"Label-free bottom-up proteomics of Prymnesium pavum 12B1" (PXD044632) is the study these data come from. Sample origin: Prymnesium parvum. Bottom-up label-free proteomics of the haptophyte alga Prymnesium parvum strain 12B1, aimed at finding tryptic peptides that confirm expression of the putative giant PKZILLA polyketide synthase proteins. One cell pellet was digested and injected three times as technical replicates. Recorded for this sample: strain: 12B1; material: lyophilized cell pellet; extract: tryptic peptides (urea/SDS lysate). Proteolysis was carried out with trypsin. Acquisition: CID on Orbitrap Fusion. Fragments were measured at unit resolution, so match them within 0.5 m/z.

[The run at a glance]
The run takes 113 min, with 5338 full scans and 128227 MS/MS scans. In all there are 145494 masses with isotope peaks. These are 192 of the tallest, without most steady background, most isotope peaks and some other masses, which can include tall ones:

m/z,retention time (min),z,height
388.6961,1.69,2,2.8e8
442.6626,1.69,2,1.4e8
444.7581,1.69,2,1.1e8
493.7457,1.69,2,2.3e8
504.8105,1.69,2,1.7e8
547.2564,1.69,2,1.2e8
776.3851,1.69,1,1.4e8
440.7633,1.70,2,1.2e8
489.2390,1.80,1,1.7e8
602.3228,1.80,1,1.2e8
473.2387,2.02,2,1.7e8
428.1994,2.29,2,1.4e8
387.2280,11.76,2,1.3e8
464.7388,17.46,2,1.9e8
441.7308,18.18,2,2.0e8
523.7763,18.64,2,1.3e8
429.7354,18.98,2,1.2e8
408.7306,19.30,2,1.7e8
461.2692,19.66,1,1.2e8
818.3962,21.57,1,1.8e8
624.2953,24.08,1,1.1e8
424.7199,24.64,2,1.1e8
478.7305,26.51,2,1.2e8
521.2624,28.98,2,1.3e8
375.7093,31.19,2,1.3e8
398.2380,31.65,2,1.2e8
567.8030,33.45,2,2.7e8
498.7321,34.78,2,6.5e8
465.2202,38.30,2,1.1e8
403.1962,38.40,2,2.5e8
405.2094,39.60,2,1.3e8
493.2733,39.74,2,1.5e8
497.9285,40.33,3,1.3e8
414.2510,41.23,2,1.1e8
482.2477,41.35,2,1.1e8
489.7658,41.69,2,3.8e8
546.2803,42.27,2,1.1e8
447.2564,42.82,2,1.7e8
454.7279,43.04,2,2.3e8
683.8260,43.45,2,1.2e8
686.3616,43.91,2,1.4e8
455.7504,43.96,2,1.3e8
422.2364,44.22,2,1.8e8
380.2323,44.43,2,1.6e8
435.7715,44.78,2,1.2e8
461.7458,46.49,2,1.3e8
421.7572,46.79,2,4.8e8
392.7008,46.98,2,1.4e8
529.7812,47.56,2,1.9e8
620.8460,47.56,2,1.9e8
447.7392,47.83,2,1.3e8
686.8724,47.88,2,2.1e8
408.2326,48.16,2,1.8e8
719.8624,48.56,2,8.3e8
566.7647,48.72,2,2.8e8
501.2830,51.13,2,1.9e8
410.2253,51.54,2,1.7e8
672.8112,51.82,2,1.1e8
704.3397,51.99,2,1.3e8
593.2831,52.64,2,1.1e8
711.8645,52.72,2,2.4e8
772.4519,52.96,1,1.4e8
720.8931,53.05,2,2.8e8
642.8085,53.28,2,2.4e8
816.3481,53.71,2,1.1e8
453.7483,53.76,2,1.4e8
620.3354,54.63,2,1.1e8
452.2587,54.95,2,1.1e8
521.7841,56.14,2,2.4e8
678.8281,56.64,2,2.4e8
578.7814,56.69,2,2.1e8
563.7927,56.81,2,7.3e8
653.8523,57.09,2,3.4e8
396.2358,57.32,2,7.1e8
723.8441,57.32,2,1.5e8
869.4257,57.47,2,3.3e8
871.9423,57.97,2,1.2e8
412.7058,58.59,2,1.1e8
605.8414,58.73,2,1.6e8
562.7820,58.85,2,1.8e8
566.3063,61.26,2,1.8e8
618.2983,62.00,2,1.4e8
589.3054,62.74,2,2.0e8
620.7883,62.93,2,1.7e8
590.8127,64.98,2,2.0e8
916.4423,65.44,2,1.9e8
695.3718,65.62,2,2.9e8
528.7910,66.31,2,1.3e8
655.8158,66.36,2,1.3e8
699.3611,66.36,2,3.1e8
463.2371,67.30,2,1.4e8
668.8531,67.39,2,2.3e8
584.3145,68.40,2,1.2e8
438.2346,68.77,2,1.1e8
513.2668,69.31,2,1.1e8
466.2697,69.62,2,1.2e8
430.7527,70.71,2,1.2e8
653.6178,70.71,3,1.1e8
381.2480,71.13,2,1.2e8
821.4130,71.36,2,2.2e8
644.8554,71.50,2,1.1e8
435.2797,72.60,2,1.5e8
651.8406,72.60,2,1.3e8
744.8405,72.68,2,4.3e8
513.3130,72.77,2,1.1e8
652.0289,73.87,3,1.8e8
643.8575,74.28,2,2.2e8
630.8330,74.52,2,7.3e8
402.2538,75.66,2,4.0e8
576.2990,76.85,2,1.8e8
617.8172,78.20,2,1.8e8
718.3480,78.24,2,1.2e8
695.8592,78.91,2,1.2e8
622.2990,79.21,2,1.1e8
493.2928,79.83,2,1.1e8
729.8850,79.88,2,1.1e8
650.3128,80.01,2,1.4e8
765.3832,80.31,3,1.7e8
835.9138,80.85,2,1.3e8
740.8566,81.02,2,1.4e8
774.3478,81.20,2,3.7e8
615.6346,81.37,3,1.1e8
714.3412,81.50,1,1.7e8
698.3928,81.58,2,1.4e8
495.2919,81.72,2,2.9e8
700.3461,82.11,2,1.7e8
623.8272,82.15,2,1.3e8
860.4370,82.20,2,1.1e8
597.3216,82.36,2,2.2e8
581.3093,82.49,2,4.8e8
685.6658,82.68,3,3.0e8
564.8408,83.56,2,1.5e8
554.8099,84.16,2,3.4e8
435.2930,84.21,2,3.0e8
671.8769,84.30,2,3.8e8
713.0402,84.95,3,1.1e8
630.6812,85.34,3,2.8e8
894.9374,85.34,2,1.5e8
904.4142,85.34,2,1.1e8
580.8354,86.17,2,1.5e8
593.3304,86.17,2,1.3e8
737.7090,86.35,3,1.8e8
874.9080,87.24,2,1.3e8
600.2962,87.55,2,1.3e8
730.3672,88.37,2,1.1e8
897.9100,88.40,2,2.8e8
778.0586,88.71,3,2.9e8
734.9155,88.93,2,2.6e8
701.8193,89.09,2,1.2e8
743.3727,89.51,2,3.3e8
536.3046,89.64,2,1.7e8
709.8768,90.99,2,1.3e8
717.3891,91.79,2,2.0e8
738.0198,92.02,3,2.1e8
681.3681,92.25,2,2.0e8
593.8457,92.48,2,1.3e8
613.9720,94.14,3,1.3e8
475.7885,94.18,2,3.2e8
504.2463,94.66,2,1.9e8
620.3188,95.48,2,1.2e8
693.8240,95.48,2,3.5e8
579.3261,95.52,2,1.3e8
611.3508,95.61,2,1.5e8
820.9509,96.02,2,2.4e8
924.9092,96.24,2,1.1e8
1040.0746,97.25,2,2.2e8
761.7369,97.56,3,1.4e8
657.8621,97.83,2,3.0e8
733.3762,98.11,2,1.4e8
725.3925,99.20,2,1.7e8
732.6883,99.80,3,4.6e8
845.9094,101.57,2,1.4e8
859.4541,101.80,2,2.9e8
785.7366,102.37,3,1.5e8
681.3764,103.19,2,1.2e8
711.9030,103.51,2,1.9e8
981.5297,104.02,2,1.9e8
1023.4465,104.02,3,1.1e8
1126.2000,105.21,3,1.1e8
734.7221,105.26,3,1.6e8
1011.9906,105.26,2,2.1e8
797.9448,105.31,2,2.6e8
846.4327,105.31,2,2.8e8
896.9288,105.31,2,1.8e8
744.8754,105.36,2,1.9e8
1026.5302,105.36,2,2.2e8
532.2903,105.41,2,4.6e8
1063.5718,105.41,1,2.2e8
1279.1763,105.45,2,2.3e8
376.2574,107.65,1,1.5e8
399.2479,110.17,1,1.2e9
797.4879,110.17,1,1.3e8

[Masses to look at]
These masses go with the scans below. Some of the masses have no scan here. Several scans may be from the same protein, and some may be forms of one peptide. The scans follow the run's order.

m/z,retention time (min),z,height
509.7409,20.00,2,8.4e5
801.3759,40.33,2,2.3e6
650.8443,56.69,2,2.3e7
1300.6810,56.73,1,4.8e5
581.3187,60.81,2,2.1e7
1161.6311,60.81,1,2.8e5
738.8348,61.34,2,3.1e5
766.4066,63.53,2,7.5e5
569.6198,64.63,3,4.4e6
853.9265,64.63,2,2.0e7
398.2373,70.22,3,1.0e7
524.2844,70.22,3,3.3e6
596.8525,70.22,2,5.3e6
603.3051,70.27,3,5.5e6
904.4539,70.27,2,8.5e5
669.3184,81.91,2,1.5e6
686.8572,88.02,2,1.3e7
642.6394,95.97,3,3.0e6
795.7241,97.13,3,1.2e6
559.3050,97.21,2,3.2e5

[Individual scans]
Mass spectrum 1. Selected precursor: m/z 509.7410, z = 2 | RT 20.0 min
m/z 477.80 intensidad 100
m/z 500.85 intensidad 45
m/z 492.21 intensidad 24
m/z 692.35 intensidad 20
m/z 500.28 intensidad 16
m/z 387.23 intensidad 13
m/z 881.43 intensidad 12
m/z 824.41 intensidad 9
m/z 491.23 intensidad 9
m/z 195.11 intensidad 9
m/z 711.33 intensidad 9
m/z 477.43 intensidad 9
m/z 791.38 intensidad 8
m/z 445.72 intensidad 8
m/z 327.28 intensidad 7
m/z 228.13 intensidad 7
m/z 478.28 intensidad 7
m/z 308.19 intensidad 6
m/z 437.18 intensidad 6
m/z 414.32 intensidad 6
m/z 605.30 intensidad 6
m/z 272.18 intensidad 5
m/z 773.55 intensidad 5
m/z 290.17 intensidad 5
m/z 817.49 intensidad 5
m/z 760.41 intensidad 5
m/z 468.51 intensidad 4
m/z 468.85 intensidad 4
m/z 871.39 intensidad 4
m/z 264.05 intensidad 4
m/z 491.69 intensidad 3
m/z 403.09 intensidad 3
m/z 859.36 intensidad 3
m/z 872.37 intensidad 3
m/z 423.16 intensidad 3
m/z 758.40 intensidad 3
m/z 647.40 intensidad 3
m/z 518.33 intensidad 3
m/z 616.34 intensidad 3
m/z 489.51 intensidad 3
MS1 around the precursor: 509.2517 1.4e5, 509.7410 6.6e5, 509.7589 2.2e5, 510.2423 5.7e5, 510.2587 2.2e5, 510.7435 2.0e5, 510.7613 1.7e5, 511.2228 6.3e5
Peptide: HGIEIM(ox)M(ox)R
Confidence in the match: probable
Peak identities: 500.85 is p-H2O 2+, 881.43 is y7, 824.41 is y6, 195.11 is b2, 711.33 is y5, 308.19 is b3, 437.18 is b4, 290.17 is b3-H2O

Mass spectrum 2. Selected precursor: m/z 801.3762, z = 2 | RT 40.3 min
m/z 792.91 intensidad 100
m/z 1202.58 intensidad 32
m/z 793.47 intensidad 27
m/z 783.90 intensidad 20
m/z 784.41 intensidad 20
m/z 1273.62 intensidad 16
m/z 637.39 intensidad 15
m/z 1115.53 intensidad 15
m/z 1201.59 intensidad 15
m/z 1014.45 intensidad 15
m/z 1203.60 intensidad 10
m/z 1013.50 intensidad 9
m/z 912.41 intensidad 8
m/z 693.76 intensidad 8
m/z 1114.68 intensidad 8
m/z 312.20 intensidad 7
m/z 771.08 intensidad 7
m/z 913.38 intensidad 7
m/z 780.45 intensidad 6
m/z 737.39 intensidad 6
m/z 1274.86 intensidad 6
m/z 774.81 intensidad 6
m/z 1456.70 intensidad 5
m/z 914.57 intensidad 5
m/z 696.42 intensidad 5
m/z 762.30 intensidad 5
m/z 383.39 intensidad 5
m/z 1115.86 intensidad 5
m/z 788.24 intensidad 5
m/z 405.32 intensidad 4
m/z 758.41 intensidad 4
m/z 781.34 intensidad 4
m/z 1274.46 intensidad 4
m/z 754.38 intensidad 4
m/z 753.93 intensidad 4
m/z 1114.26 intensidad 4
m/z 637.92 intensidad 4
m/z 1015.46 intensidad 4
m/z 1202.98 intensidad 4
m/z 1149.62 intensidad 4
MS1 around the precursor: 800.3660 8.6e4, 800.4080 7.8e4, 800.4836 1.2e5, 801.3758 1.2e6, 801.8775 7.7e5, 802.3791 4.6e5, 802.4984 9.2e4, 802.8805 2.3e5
Peptide: ESIASTTSEYEKEK
Confidence in the match: probable
Peak identities: 1201.59 is y10, 1013.50 is y8, 912.41 is y7, 693.76 is y12 2+, 1114.68 is y9, 312.20 is b3-H2O, 696.42 is y5

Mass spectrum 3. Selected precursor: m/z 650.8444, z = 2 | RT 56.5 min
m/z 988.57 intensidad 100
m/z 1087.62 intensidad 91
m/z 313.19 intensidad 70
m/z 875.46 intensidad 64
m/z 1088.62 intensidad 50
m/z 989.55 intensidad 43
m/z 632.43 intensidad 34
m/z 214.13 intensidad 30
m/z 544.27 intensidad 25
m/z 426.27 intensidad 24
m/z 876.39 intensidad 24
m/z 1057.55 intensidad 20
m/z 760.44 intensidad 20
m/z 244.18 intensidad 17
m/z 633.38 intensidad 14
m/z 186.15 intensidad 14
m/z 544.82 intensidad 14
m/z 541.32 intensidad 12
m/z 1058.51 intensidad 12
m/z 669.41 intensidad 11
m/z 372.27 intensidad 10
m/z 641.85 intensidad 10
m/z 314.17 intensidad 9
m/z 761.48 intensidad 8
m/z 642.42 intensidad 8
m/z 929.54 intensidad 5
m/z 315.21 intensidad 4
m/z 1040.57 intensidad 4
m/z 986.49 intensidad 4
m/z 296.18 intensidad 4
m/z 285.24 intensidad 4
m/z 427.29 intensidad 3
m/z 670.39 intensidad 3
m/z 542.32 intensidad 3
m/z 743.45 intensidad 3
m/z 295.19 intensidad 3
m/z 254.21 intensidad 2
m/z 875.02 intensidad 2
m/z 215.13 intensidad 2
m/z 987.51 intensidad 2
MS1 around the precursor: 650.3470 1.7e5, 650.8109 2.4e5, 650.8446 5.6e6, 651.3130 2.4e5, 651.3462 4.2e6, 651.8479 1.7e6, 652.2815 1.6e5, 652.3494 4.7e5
Peptide: NVVIDQPYGAPK
Confidence in the match: secure
Peak identities: 988.57 is y9, 1087.62 is y10, 313.19 is b3, 875.46 is y8, 1088.62 is y10 13C, 989.55 is y9 13C, 632.43 is y6, 214.13 is b2, 544.27 is y10 2+, 426.27 is b4, 876.39 is y8 13C, 1057.55 is b10, 760.44 is y7, 244.18 is y2, 633.38 is y6 13C, 186.15 is a2, 541.32 is b5, 1058.51 is b10 13C, 669.41 is b6, 372.27 is y4, 641.85 is p-H2O 2+, 761.48 is y7 13C, 929.54 is b8, 315.21 is y3, 1040.57 is b10-NH3, 986.49 is b9, 296.18 is b3-NH3, 285.24 is a3, 427.29 is b4 13C, 670.39 is b6 13C, 542.32 is b5 13C, 743.45 is y7-NH3, 295.19 is b3-H2O, 987.51 is b9 13C

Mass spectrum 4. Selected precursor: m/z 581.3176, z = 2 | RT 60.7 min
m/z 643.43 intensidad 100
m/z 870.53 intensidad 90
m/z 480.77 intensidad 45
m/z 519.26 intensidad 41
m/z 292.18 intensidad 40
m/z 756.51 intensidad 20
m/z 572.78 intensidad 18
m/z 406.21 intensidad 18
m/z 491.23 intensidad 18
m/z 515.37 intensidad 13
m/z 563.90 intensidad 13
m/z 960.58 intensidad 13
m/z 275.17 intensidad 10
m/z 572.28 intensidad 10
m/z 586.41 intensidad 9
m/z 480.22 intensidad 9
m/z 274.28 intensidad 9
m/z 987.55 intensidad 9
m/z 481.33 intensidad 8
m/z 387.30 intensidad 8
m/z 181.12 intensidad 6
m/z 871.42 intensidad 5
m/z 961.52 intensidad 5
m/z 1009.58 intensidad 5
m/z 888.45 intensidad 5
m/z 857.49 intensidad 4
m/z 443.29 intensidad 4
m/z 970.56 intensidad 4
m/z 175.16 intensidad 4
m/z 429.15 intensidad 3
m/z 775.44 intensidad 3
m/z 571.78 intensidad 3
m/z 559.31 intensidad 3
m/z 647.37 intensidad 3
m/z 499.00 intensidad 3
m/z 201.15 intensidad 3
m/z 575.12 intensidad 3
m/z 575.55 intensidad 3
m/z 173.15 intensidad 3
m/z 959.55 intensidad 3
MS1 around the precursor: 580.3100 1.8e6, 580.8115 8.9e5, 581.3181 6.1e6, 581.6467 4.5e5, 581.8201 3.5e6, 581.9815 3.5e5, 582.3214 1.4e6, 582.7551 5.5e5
Peptide: YQNIGAQLVR
Confidence in the match: secure
Peak identities: 643.43 is y6, 870.53 is y8, 519.26 is b4, 292.18 is b2, 756.51 is y7, 406.21 is b3, 491.23 is a4, 515.37 is y4, 275.17 is b2-NH3, 572.28 is p-H2O 2+, 586.41 is y5, 274.28 is y2, 987.55 is b9, 387.30 is y3, 888.45 is b8, 970.56 is b9-NH3, 175.16 is y1, 775.44 is b7, 559.31 is b5-NH3, 647.37 is b6, 959.55 is a9

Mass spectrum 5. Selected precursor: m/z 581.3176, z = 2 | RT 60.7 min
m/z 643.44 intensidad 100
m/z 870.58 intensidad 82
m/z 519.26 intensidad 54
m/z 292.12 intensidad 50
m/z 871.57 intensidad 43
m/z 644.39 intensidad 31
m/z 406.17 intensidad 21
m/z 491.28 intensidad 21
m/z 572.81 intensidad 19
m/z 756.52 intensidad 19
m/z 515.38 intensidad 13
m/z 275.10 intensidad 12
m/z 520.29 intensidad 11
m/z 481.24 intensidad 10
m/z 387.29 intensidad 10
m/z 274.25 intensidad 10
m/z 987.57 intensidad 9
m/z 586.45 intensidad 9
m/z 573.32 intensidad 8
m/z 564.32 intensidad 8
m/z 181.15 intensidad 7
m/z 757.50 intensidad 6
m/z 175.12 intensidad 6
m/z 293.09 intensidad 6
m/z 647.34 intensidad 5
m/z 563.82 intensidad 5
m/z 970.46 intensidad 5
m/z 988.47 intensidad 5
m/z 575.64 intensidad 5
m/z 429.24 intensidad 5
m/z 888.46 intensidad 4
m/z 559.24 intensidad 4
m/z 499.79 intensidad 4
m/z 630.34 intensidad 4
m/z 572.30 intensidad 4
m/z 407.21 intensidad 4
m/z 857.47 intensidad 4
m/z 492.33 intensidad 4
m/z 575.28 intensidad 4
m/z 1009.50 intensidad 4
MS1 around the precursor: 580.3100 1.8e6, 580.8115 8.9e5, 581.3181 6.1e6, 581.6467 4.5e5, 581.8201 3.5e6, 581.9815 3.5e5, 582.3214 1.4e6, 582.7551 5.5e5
Same precursor as scan 4 and at about the same time. Recurring here: scan 4's y1, y2, y3, y4, y5, y6, y7 and y8.
Peptide: YQNIGAQLVR
Confidence in the match: secure
Peak identities: 643.44 is y6, 870.58 is y8, 519.26 is b4, 292.12 is b2, 871.57 is y8 13C, 644.39 is y6 13C, 406.17 is b3, 491.28 is a4, 756.52 is y7, 515.38 is y4, 275.10 is b2-NH3, 520.29 is b4 13C, 387.29 is y3, 274.25 is y2, 987.57 is b9, 586.45 is y5, 175.12 is y1, 647.34 is b6, 970.46 is b9-NH3, 988.47 is b9 13C, 888.46 is b8, 559.24 is b5-NH3, 499.79 is y9 2+, 630.34 is b6-NH3, 572.30 is p-H2O 2+, 407.21 is b3 13C

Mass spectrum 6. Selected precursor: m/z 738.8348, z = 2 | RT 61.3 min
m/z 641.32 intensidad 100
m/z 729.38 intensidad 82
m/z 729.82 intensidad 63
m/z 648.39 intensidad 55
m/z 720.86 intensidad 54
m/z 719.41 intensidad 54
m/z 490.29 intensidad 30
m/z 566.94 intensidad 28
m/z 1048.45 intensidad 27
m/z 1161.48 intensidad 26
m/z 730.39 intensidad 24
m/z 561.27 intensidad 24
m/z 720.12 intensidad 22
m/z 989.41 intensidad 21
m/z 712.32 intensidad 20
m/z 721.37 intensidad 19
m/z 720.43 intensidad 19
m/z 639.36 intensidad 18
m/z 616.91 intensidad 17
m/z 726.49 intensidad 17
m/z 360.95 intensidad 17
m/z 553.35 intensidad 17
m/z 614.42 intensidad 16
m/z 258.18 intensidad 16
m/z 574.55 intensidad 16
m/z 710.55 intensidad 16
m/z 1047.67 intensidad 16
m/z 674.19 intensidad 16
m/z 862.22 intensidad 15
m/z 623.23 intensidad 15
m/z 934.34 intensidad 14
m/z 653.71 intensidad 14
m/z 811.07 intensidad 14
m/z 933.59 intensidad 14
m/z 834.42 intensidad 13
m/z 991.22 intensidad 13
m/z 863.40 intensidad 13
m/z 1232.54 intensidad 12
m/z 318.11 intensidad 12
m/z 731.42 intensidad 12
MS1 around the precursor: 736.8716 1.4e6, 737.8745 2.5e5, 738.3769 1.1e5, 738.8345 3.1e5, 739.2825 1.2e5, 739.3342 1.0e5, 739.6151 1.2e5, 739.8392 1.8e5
Peptide: EWGGNDVASAESVR
Confidence in the match: secure
Peak identities: 641.32 is b6-H2O, 729.38 is p-H2O 2+, 648.39 is y6, 719.41 is y7, 490.29 is y4, 1161.48 is y12, 561.27 is y5, 1047.67 is y10, 933.59 is y9

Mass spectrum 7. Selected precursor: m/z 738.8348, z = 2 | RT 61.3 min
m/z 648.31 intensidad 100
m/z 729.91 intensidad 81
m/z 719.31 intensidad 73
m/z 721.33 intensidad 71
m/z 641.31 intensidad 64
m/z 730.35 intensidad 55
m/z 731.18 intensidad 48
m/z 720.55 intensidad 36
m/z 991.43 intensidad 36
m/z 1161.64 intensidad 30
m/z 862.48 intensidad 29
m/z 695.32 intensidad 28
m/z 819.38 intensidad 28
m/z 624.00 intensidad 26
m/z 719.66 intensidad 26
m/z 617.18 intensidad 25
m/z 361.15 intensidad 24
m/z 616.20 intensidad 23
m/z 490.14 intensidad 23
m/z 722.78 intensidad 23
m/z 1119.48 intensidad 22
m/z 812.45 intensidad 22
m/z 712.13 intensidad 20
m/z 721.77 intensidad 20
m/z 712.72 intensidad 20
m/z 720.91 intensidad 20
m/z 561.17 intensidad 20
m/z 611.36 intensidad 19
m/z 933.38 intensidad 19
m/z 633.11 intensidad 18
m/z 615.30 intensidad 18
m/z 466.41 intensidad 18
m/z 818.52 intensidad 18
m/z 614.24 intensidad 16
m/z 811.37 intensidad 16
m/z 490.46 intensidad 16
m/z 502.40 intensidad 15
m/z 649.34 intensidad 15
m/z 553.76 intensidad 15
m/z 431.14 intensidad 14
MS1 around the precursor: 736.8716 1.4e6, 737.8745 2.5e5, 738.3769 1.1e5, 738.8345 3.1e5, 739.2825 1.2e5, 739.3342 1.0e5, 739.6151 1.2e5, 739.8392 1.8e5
The same precursor as scan 6 and at about the same time. Shared peaks include scan 6's y4, y5, y6, y7, y9 and y12.
Peptide: EWGGNDVASAESVR
Confidence in the match: secure
Peak identities: 648.31 is y6, 729.91 is p-H2O 2+, 719.31 is y7, 641.31 is b6-H2O, 1161.64 is y12, 361.15 is y3, 490.14 is y4, 561.17 is y5, 933.38 is y9, 818.52 is y8, 811.37 is b8-H2O, 649.34 is y6 13C

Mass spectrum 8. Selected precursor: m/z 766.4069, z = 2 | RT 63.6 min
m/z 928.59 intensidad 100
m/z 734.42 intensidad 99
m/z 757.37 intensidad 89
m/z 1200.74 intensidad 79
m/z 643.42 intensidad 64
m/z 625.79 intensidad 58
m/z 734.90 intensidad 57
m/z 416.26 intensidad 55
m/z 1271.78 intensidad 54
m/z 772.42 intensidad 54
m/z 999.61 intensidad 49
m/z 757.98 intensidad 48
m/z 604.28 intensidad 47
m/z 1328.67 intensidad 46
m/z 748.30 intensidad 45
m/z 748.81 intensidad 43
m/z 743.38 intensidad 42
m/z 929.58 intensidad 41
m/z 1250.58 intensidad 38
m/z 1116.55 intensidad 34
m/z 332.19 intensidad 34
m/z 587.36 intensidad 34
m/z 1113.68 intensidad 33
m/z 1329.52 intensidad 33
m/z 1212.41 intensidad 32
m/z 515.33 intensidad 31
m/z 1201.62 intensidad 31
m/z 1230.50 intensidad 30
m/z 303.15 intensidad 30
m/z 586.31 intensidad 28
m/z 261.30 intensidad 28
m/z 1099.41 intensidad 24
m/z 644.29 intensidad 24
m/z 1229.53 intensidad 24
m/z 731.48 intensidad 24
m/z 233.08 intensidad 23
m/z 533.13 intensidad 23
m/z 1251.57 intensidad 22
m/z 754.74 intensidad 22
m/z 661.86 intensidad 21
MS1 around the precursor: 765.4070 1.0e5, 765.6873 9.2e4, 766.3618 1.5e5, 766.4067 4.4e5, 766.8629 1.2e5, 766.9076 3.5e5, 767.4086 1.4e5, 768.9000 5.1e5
Peptide: M(ox)IASNAGVEGAVIVGK
Confidence in the match: secure
Peak identities: 928.59 is y10, 757.37 is p-H2O 2+, 1200.74 is y13, 643.42 is y7, 416.26 is y4, 1271.78 is y14, 772.42 is y8, 999.61 is y11, 604.28 is b6, 1328.67 is b14, 743.38 is b8-NH3, 929.58 is y10 13C, 1116.55 is b12, 332.19 is b3, 587.36 is b6-NH3, 1113.68 is y12, 1329.52 is b14 13C, 515.33 is y5, 1201.62 is y13 13C, 303.15 is y3, 586.31 is b6-H2O, 261.30 is b2, 1099.41 is b12-NH3, 1229.53 is b13, 233.08 is a2, 533.13 is b5

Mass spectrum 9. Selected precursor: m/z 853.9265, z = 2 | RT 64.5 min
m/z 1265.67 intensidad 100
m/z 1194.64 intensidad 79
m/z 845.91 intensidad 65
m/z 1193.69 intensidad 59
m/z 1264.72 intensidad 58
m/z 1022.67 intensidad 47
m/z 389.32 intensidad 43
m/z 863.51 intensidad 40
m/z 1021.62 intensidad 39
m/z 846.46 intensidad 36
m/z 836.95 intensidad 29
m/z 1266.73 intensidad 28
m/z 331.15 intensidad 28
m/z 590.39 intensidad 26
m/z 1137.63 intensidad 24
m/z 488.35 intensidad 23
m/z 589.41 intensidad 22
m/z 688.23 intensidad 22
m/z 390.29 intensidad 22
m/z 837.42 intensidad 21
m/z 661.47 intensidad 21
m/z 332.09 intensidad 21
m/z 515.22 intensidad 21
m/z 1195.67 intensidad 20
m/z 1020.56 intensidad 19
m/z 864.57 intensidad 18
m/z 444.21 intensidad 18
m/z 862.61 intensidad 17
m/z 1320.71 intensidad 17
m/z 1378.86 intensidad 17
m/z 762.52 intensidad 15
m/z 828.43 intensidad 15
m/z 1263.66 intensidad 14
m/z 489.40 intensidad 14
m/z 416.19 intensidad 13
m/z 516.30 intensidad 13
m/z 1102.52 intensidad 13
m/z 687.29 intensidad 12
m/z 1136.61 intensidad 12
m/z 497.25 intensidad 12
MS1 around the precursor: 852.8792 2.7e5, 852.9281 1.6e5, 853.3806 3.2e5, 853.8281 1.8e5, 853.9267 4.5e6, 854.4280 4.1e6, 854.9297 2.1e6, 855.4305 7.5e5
Peptide: TNDIAGDGTTTATVLTR
Confidence in the match: secure
Peak identities: 845.91 is p-NH3 2+, 389.32 is y3, 331.15 is b3, 488.35 is y4, 589.41 is y5, 515.22 is b5, 1020.56 is y10, 444.21 is b4, 862.61 is y8, 828.43 is b9-NH3, 1263.66 is y13, 416.19 is a4, 687.29 is b7, 497.25 is b5-H2O

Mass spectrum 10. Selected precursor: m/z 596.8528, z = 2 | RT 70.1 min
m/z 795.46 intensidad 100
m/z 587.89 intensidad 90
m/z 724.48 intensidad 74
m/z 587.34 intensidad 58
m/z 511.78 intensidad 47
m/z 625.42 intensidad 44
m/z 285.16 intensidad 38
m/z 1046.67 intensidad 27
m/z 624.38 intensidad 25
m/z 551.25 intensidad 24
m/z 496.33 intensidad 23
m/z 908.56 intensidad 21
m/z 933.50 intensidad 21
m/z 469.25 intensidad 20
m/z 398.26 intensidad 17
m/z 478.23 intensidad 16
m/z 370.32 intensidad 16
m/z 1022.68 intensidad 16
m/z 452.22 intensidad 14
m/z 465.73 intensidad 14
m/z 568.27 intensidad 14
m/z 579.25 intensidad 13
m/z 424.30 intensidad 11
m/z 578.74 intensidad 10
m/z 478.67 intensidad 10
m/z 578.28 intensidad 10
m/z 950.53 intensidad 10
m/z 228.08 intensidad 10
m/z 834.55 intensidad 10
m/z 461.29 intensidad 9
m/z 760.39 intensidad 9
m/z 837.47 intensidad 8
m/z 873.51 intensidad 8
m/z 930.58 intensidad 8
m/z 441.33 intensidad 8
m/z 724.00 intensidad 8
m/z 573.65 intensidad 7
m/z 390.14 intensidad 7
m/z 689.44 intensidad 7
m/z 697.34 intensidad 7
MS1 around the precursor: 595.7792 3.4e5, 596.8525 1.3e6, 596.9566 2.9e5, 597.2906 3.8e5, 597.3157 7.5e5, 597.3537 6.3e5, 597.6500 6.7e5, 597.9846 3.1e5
Peptide: GINLAVEHVLK
Confidence in the match: secure
Peak identities: 795.46 is y7, 587.89 is p-H2O 2+, 724.48 is y6, 511.78 is y9 2+, 625.42 is y5, 285.16 is b3, 1046.67 is b10, 551.25 is b6-NH3, 496.33 is y4, 908.56 is y8, 933.50 is b9, 469.25 is b5, 398.26 is b4, 478.23 is y4-H2O, 370.32 is a4, 1022.68 is y9, 452.22 is b5-NH3, 568.27 is b6, 834.55 is b8, 441.33 is a5, 697.34 is b7

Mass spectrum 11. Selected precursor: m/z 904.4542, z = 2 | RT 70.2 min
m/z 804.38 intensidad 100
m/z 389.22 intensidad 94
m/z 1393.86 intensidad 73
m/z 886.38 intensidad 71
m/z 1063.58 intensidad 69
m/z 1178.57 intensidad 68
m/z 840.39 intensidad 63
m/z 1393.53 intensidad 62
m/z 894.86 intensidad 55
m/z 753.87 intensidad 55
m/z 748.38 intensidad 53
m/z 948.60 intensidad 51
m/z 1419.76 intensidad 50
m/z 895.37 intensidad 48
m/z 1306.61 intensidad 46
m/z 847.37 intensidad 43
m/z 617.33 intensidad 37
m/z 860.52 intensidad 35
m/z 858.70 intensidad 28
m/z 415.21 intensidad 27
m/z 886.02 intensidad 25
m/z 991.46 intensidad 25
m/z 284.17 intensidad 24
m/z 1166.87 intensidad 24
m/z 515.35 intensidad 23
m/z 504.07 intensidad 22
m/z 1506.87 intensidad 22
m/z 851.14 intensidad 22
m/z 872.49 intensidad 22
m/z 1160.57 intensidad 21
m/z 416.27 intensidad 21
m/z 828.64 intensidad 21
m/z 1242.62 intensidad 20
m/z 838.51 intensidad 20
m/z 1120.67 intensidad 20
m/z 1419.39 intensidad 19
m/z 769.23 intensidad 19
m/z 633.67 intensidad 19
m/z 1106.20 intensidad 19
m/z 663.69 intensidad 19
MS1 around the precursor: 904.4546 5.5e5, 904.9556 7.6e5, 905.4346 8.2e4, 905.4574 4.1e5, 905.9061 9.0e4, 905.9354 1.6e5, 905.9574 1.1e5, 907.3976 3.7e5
Peptide: SITISKDDTVMLDGAGGK
Confidence in the match: secure
Peak identities: 804.38 is y16 2+, 389.22 is y5, 1393.86 is y14, 1063.58 is y11, 1178.57 is y12, 753.87 is y15 2+, 748.38 is y8, 948.60 is y10, 1419.76 is b13, 895.37 is p-H2O 2+, 1306.61 is y13, 847.37 is y9, 617.33 is y7, 860.52 is b8, 415.21 is b4, 284.17 is b3-H2O, 504.07 is y6, 1506.87 is y15, 1160.57 is y12-H2O

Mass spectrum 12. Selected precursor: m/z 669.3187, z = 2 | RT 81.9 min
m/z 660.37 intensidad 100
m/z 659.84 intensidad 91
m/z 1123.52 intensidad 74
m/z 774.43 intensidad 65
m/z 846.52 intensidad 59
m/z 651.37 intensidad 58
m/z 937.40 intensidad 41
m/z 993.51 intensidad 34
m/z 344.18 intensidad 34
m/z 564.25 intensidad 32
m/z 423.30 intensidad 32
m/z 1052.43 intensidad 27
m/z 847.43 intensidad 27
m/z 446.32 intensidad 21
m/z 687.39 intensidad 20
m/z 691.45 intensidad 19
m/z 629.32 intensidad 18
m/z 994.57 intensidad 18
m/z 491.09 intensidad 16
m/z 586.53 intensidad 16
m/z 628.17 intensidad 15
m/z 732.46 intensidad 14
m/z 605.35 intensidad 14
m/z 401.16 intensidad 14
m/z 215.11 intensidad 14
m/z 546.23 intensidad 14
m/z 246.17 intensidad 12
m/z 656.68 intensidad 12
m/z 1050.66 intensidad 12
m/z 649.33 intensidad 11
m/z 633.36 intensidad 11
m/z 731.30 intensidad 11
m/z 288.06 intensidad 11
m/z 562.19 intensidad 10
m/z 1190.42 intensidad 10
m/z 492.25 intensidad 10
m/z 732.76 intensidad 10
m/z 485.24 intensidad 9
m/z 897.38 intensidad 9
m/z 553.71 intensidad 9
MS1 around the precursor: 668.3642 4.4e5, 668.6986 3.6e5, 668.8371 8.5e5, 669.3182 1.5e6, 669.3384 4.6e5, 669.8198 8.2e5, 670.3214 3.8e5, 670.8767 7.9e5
Peptide: LTADYSTYFTR
Confidence in the match: secure
Peak identities: 660.37 is p-H2O 2+, 1123.52 is y9, 774.43 is y6, 651.37 is b6, 937.40 is y7, 344.18 is y5 2+, 564.25 is b5, 423.30 is y3, 1052.43 is y8, 687.39 is y5, 586.53 is y4, 401.16 is b4, 215.11 is b2, 546.23 is b5-H2O, 633.36 is b6-H2O, 562.19 is y9 2+, 897.38 is b8-H2O

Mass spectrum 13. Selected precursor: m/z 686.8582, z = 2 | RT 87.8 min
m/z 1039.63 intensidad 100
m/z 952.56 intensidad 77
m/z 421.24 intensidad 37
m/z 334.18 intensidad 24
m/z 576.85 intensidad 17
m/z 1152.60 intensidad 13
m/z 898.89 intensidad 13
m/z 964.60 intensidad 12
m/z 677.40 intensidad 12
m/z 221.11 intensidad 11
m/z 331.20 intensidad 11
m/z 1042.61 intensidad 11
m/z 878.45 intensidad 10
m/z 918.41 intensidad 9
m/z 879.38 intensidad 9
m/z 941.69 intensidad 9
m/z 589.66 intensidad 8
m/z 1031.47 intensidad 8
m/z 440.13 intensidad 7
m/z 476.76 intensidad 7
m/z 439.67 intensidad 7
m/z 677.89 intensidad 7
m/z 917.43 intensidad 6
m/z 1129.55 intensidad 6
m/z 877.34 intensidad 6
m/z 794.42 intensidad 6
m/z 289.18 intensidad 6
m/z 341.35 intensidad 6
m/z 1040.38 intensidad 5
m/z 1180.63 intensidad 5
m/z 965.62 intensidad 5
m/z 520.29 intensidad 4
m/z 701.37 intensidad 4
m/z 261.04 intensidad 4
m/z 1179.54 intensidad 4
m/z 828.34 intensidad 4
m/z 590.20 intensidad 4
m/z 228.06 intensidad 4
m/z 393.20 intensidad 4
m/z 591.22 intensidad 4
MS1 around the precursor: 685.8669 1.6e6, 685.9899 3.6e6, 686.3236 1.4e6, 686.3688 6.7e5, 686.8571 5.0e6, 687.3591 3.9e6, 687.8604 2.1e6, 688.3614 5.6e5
Peptide: GYISPYFITSPK
Confidence in the match: secure
Peak identities: 1039.63 is y9, 952.56 is y8, 421.24 is b4, 334.18 is b3, 576.85 is y10 2+, 1152.60 is y10, 221.11 is b2, 331.20 is y3, 1042.61 is b9, 941.69 is b8, 476.76 is y8 2+, 677.89 is p-H2O 2+, 1129.55 is b10, 520.29 is y9 2+, 828.34 is b7, 393.20 is a4

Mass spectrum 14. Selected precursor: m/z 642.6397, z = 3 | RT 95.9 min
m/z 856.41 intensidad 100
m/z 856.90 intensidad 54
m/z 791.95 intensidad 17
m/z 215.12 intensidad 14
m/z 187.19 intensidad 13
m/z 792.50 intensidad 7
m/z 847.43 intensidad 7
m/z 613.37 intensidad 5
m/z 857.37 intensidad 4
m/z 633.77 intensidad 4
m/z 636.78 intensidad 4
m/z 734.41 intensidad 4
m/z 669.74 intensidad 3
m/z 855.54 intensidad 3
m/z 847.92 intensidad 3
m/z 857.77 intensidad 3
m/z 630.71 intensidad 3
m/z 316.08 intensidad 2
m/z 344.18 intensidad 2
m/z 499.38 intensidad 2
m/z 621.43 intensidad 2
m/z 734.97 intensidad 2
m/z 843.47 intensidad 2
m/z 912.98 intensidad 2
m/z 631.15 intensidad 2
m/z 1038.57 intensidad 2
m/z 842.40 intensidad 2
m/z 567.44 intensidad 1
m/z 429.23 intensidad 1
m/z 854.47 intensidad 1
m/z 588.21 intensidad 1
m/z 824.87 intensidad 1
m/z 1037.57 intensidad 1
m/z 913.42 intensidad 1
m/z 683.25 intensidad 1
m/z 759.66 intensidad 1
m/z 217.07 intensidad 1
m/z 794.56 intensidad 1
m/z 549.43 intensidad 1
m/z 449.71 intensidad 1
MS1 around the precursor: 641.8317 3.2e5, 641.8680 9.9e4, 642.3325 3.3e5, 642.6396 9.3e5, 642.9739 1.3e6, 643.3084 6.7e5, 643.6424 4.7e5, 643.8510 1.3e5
Peptide: TLEDELEVVEGM(ox)KFDR
Confidence in the match: secure
Peak identities: 856.41 is y14 2+, 791.95 is y13 2+, 215.12 is b2, 187.19 is a2, 847.43 is y14-H2O 2+, 613.37 is y10 2+, 636.78 is p-H2O 3+, 734.41 is y12 2+, 669.74 is y11 2+, 316.08 is a3, 344.18 is b3, 499.38 is y8 2+

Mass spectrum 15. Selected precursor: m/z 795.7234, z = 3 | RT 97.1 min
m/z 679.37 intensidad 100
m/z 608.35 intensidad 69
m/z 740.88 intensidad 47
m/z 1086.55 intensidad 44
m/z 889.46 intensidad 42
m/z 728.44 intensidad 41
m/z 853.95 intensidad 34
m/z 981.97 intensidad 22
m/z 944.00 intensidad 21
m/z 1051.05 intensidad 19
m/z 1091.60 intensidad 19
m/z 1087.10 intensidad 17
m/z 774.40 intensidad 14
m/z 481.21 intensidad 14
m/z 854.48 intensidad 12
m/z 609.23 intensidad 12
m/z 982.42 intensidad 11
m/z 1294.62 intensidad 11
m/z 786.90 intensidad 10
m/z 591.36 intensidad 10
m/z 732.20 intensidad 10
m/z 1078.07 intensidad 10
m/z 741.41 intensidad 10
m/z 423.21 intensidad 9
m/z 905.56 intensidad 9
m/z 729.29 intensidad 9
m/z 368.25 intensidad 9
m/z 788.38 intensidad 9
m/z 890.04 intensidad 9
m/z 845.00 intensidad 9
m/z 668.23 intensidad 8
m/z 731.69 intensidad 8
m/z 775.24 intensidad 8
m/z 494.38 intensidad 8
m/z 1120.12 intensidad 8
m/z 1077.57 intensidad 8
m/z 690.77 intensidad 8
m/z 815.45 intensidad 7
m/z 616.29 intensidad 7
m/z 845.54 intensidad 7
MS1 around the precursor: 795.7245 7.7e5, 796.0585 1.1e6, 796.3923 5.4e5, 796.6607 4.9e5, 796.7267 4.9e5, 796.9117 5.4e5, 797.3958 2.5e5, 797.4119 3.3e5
Peptide: NVATISANSDHAIGELIANAM(ox)EK
Confidence in the match: secure
Peak identities: 679.37 is y6, 608.35 is y5, 740.88 is b15 2+, 1086.55 is y21 2+, 889.46 is b18 2+, 853.95 is b17 2+, 981.97 is b20 2+, 944.00 is y18 2+, 1051.05 is y20 2+, 1091.60 is y10, 774.40 is y7-H2O, 609.23 is y5 13C, 1294.62 is b13, 591.36 is b12 2+, 423.21 is y3, 905.56 is y8, 368.25 is b4-H2O, 788.38 is b16-H2O 2+, 845.00 is b17-H2O 2+, 775.24 is y7-H2O 13C, 494.38 is y4, 1120.12 is b22 2+, 1077.57 is y21-H2O 2+

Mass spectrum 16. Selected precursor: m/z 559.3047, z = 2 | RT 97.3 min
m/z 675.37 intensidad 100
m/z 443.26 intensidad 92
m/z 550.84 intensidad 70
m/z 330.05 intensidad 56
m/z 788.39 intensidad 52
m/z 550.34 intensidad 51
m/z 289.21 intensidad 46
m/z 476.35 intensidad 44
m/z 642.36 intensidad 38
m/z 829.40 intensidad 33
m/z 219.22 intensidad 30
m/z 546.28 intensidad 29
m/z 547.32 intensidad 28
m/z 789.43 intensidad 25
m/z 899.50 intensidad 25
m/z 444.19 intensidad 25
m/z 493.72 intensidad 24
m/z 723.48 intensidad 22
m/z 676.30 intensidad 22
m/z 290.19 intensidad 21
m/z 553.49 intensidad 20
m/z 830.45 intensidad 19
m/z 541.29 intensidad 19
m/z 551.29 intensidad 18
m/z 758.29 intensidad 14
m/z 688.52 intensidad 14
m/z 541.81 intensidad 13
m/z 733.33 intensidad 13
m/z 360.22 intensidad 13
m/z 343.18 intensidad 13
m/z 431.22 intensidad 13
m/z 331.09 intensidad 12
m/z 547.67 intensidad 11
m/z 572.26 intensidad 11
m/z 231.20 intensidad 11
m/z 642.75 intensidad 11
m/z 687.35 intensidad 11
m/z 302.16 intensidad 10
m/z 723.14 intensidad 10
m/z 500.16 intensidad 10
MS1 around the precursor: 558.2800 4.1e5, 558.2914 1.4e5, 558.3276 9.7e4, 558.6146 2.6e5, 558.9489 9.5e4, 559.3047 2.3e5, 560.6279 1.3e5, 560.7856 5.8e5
Peptide: TALVDAASVASL
Confidence in the match: secure
Peak identities: 550.34 is p-H2O 2+, 476.35 is y5, 642.36 is b7, 219.22 is y2, 547.32 is y6, 899.50 is b10, 290.19 is y3, 733.33 is y8, 500.16 is b5

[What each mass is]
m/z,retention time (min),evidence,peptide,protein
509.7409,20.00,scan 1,HGIEIM(ox)M(ox)R,Uncharacterized protein (A0AB34JW33)
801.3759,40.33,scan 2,ESIASTTSEYEKEK,Uncharacterized protein (A0AB34JW33)
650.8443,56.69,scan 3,NVVIDQPYGAPK,Uncharacterized protein (A0AB34JW33)
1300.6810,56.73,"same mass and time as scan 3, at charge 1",NVVIDQPYGAPK,Uncharacterized protein (A0AB34JW33)
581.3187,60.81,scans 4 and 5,YQNIGAQLVR,Uncharacterized protein (A0AB34JW33)
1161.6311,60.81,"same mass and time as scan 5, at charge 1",YQNIGAQLVR,Uncharacterized protein (A0AB34JW33)
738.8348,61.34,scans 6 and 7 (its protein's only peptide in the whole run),EWGGNDVASAESVR,Queuosine salvage protein (A0AB34JPU9) (rests on one peptide)
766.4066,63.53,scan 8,M(ox)IASNAGVEGAVIVGK,Uncharacterized protein (A0AB34JW33)
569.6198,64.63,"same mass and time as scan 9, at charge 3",TNDIAGDGTTTATVLTR,Uncharacterized protein (A0AB34JW33)
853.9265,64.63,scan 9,TNDIAGDGTTTATVLTR,Uncharacterized protein (A0AB34JW33)
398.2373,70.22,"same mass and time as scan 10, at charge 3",GINLAVEHVLK,Uncharacterized protein (A0AB34JW33)
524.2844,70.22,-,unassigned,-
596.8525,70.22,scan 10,GINLAVEHVLK,Uncharacterized protein (A0AB34JW33)
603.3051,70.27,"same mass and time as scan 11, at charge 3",SITISKDDTVMLDGAGGK,Uncharacterized protein (A0AB34JW33)
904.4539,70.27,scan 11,SITISKDDTVMLDGAGGK,Uncharacterized protein (A0AB34JW33)
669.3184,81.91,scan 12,LTADYSTYFTR,Heterokaryon incompatibility domain-containing protein (A0AB34JPV5)
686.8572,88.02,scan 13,GYISPYFITSPK,Uncharacterized protein (A0AB34JW33)
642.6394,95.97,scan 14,TLEDELEVVEGM(ox)KFDR,Uncharacterized protein (A0AB34JW33)
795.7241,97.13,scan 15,NVATISANSDHAIGELIANAM(ox)EK,Uncharacterized protein (A0AB34JW33)
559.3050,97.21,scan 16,TALVDAASVASL,Uncharacterized protein (A0AB34JW33)

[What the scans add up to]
- Scans 1, 2, 3, 4, 5, 8, 9, 10, 11, 13, 14, 15 and 16: 12 peptides of Uncharacterized protein (AB1Y20_020733, A0AB34JW33). These scans cover residues 59-70, 88-97, 103-119, 141-151, 168-190, 204-231, 344-361, 373-386, 462-469, 477-492 and 527-538 of its 572 residues.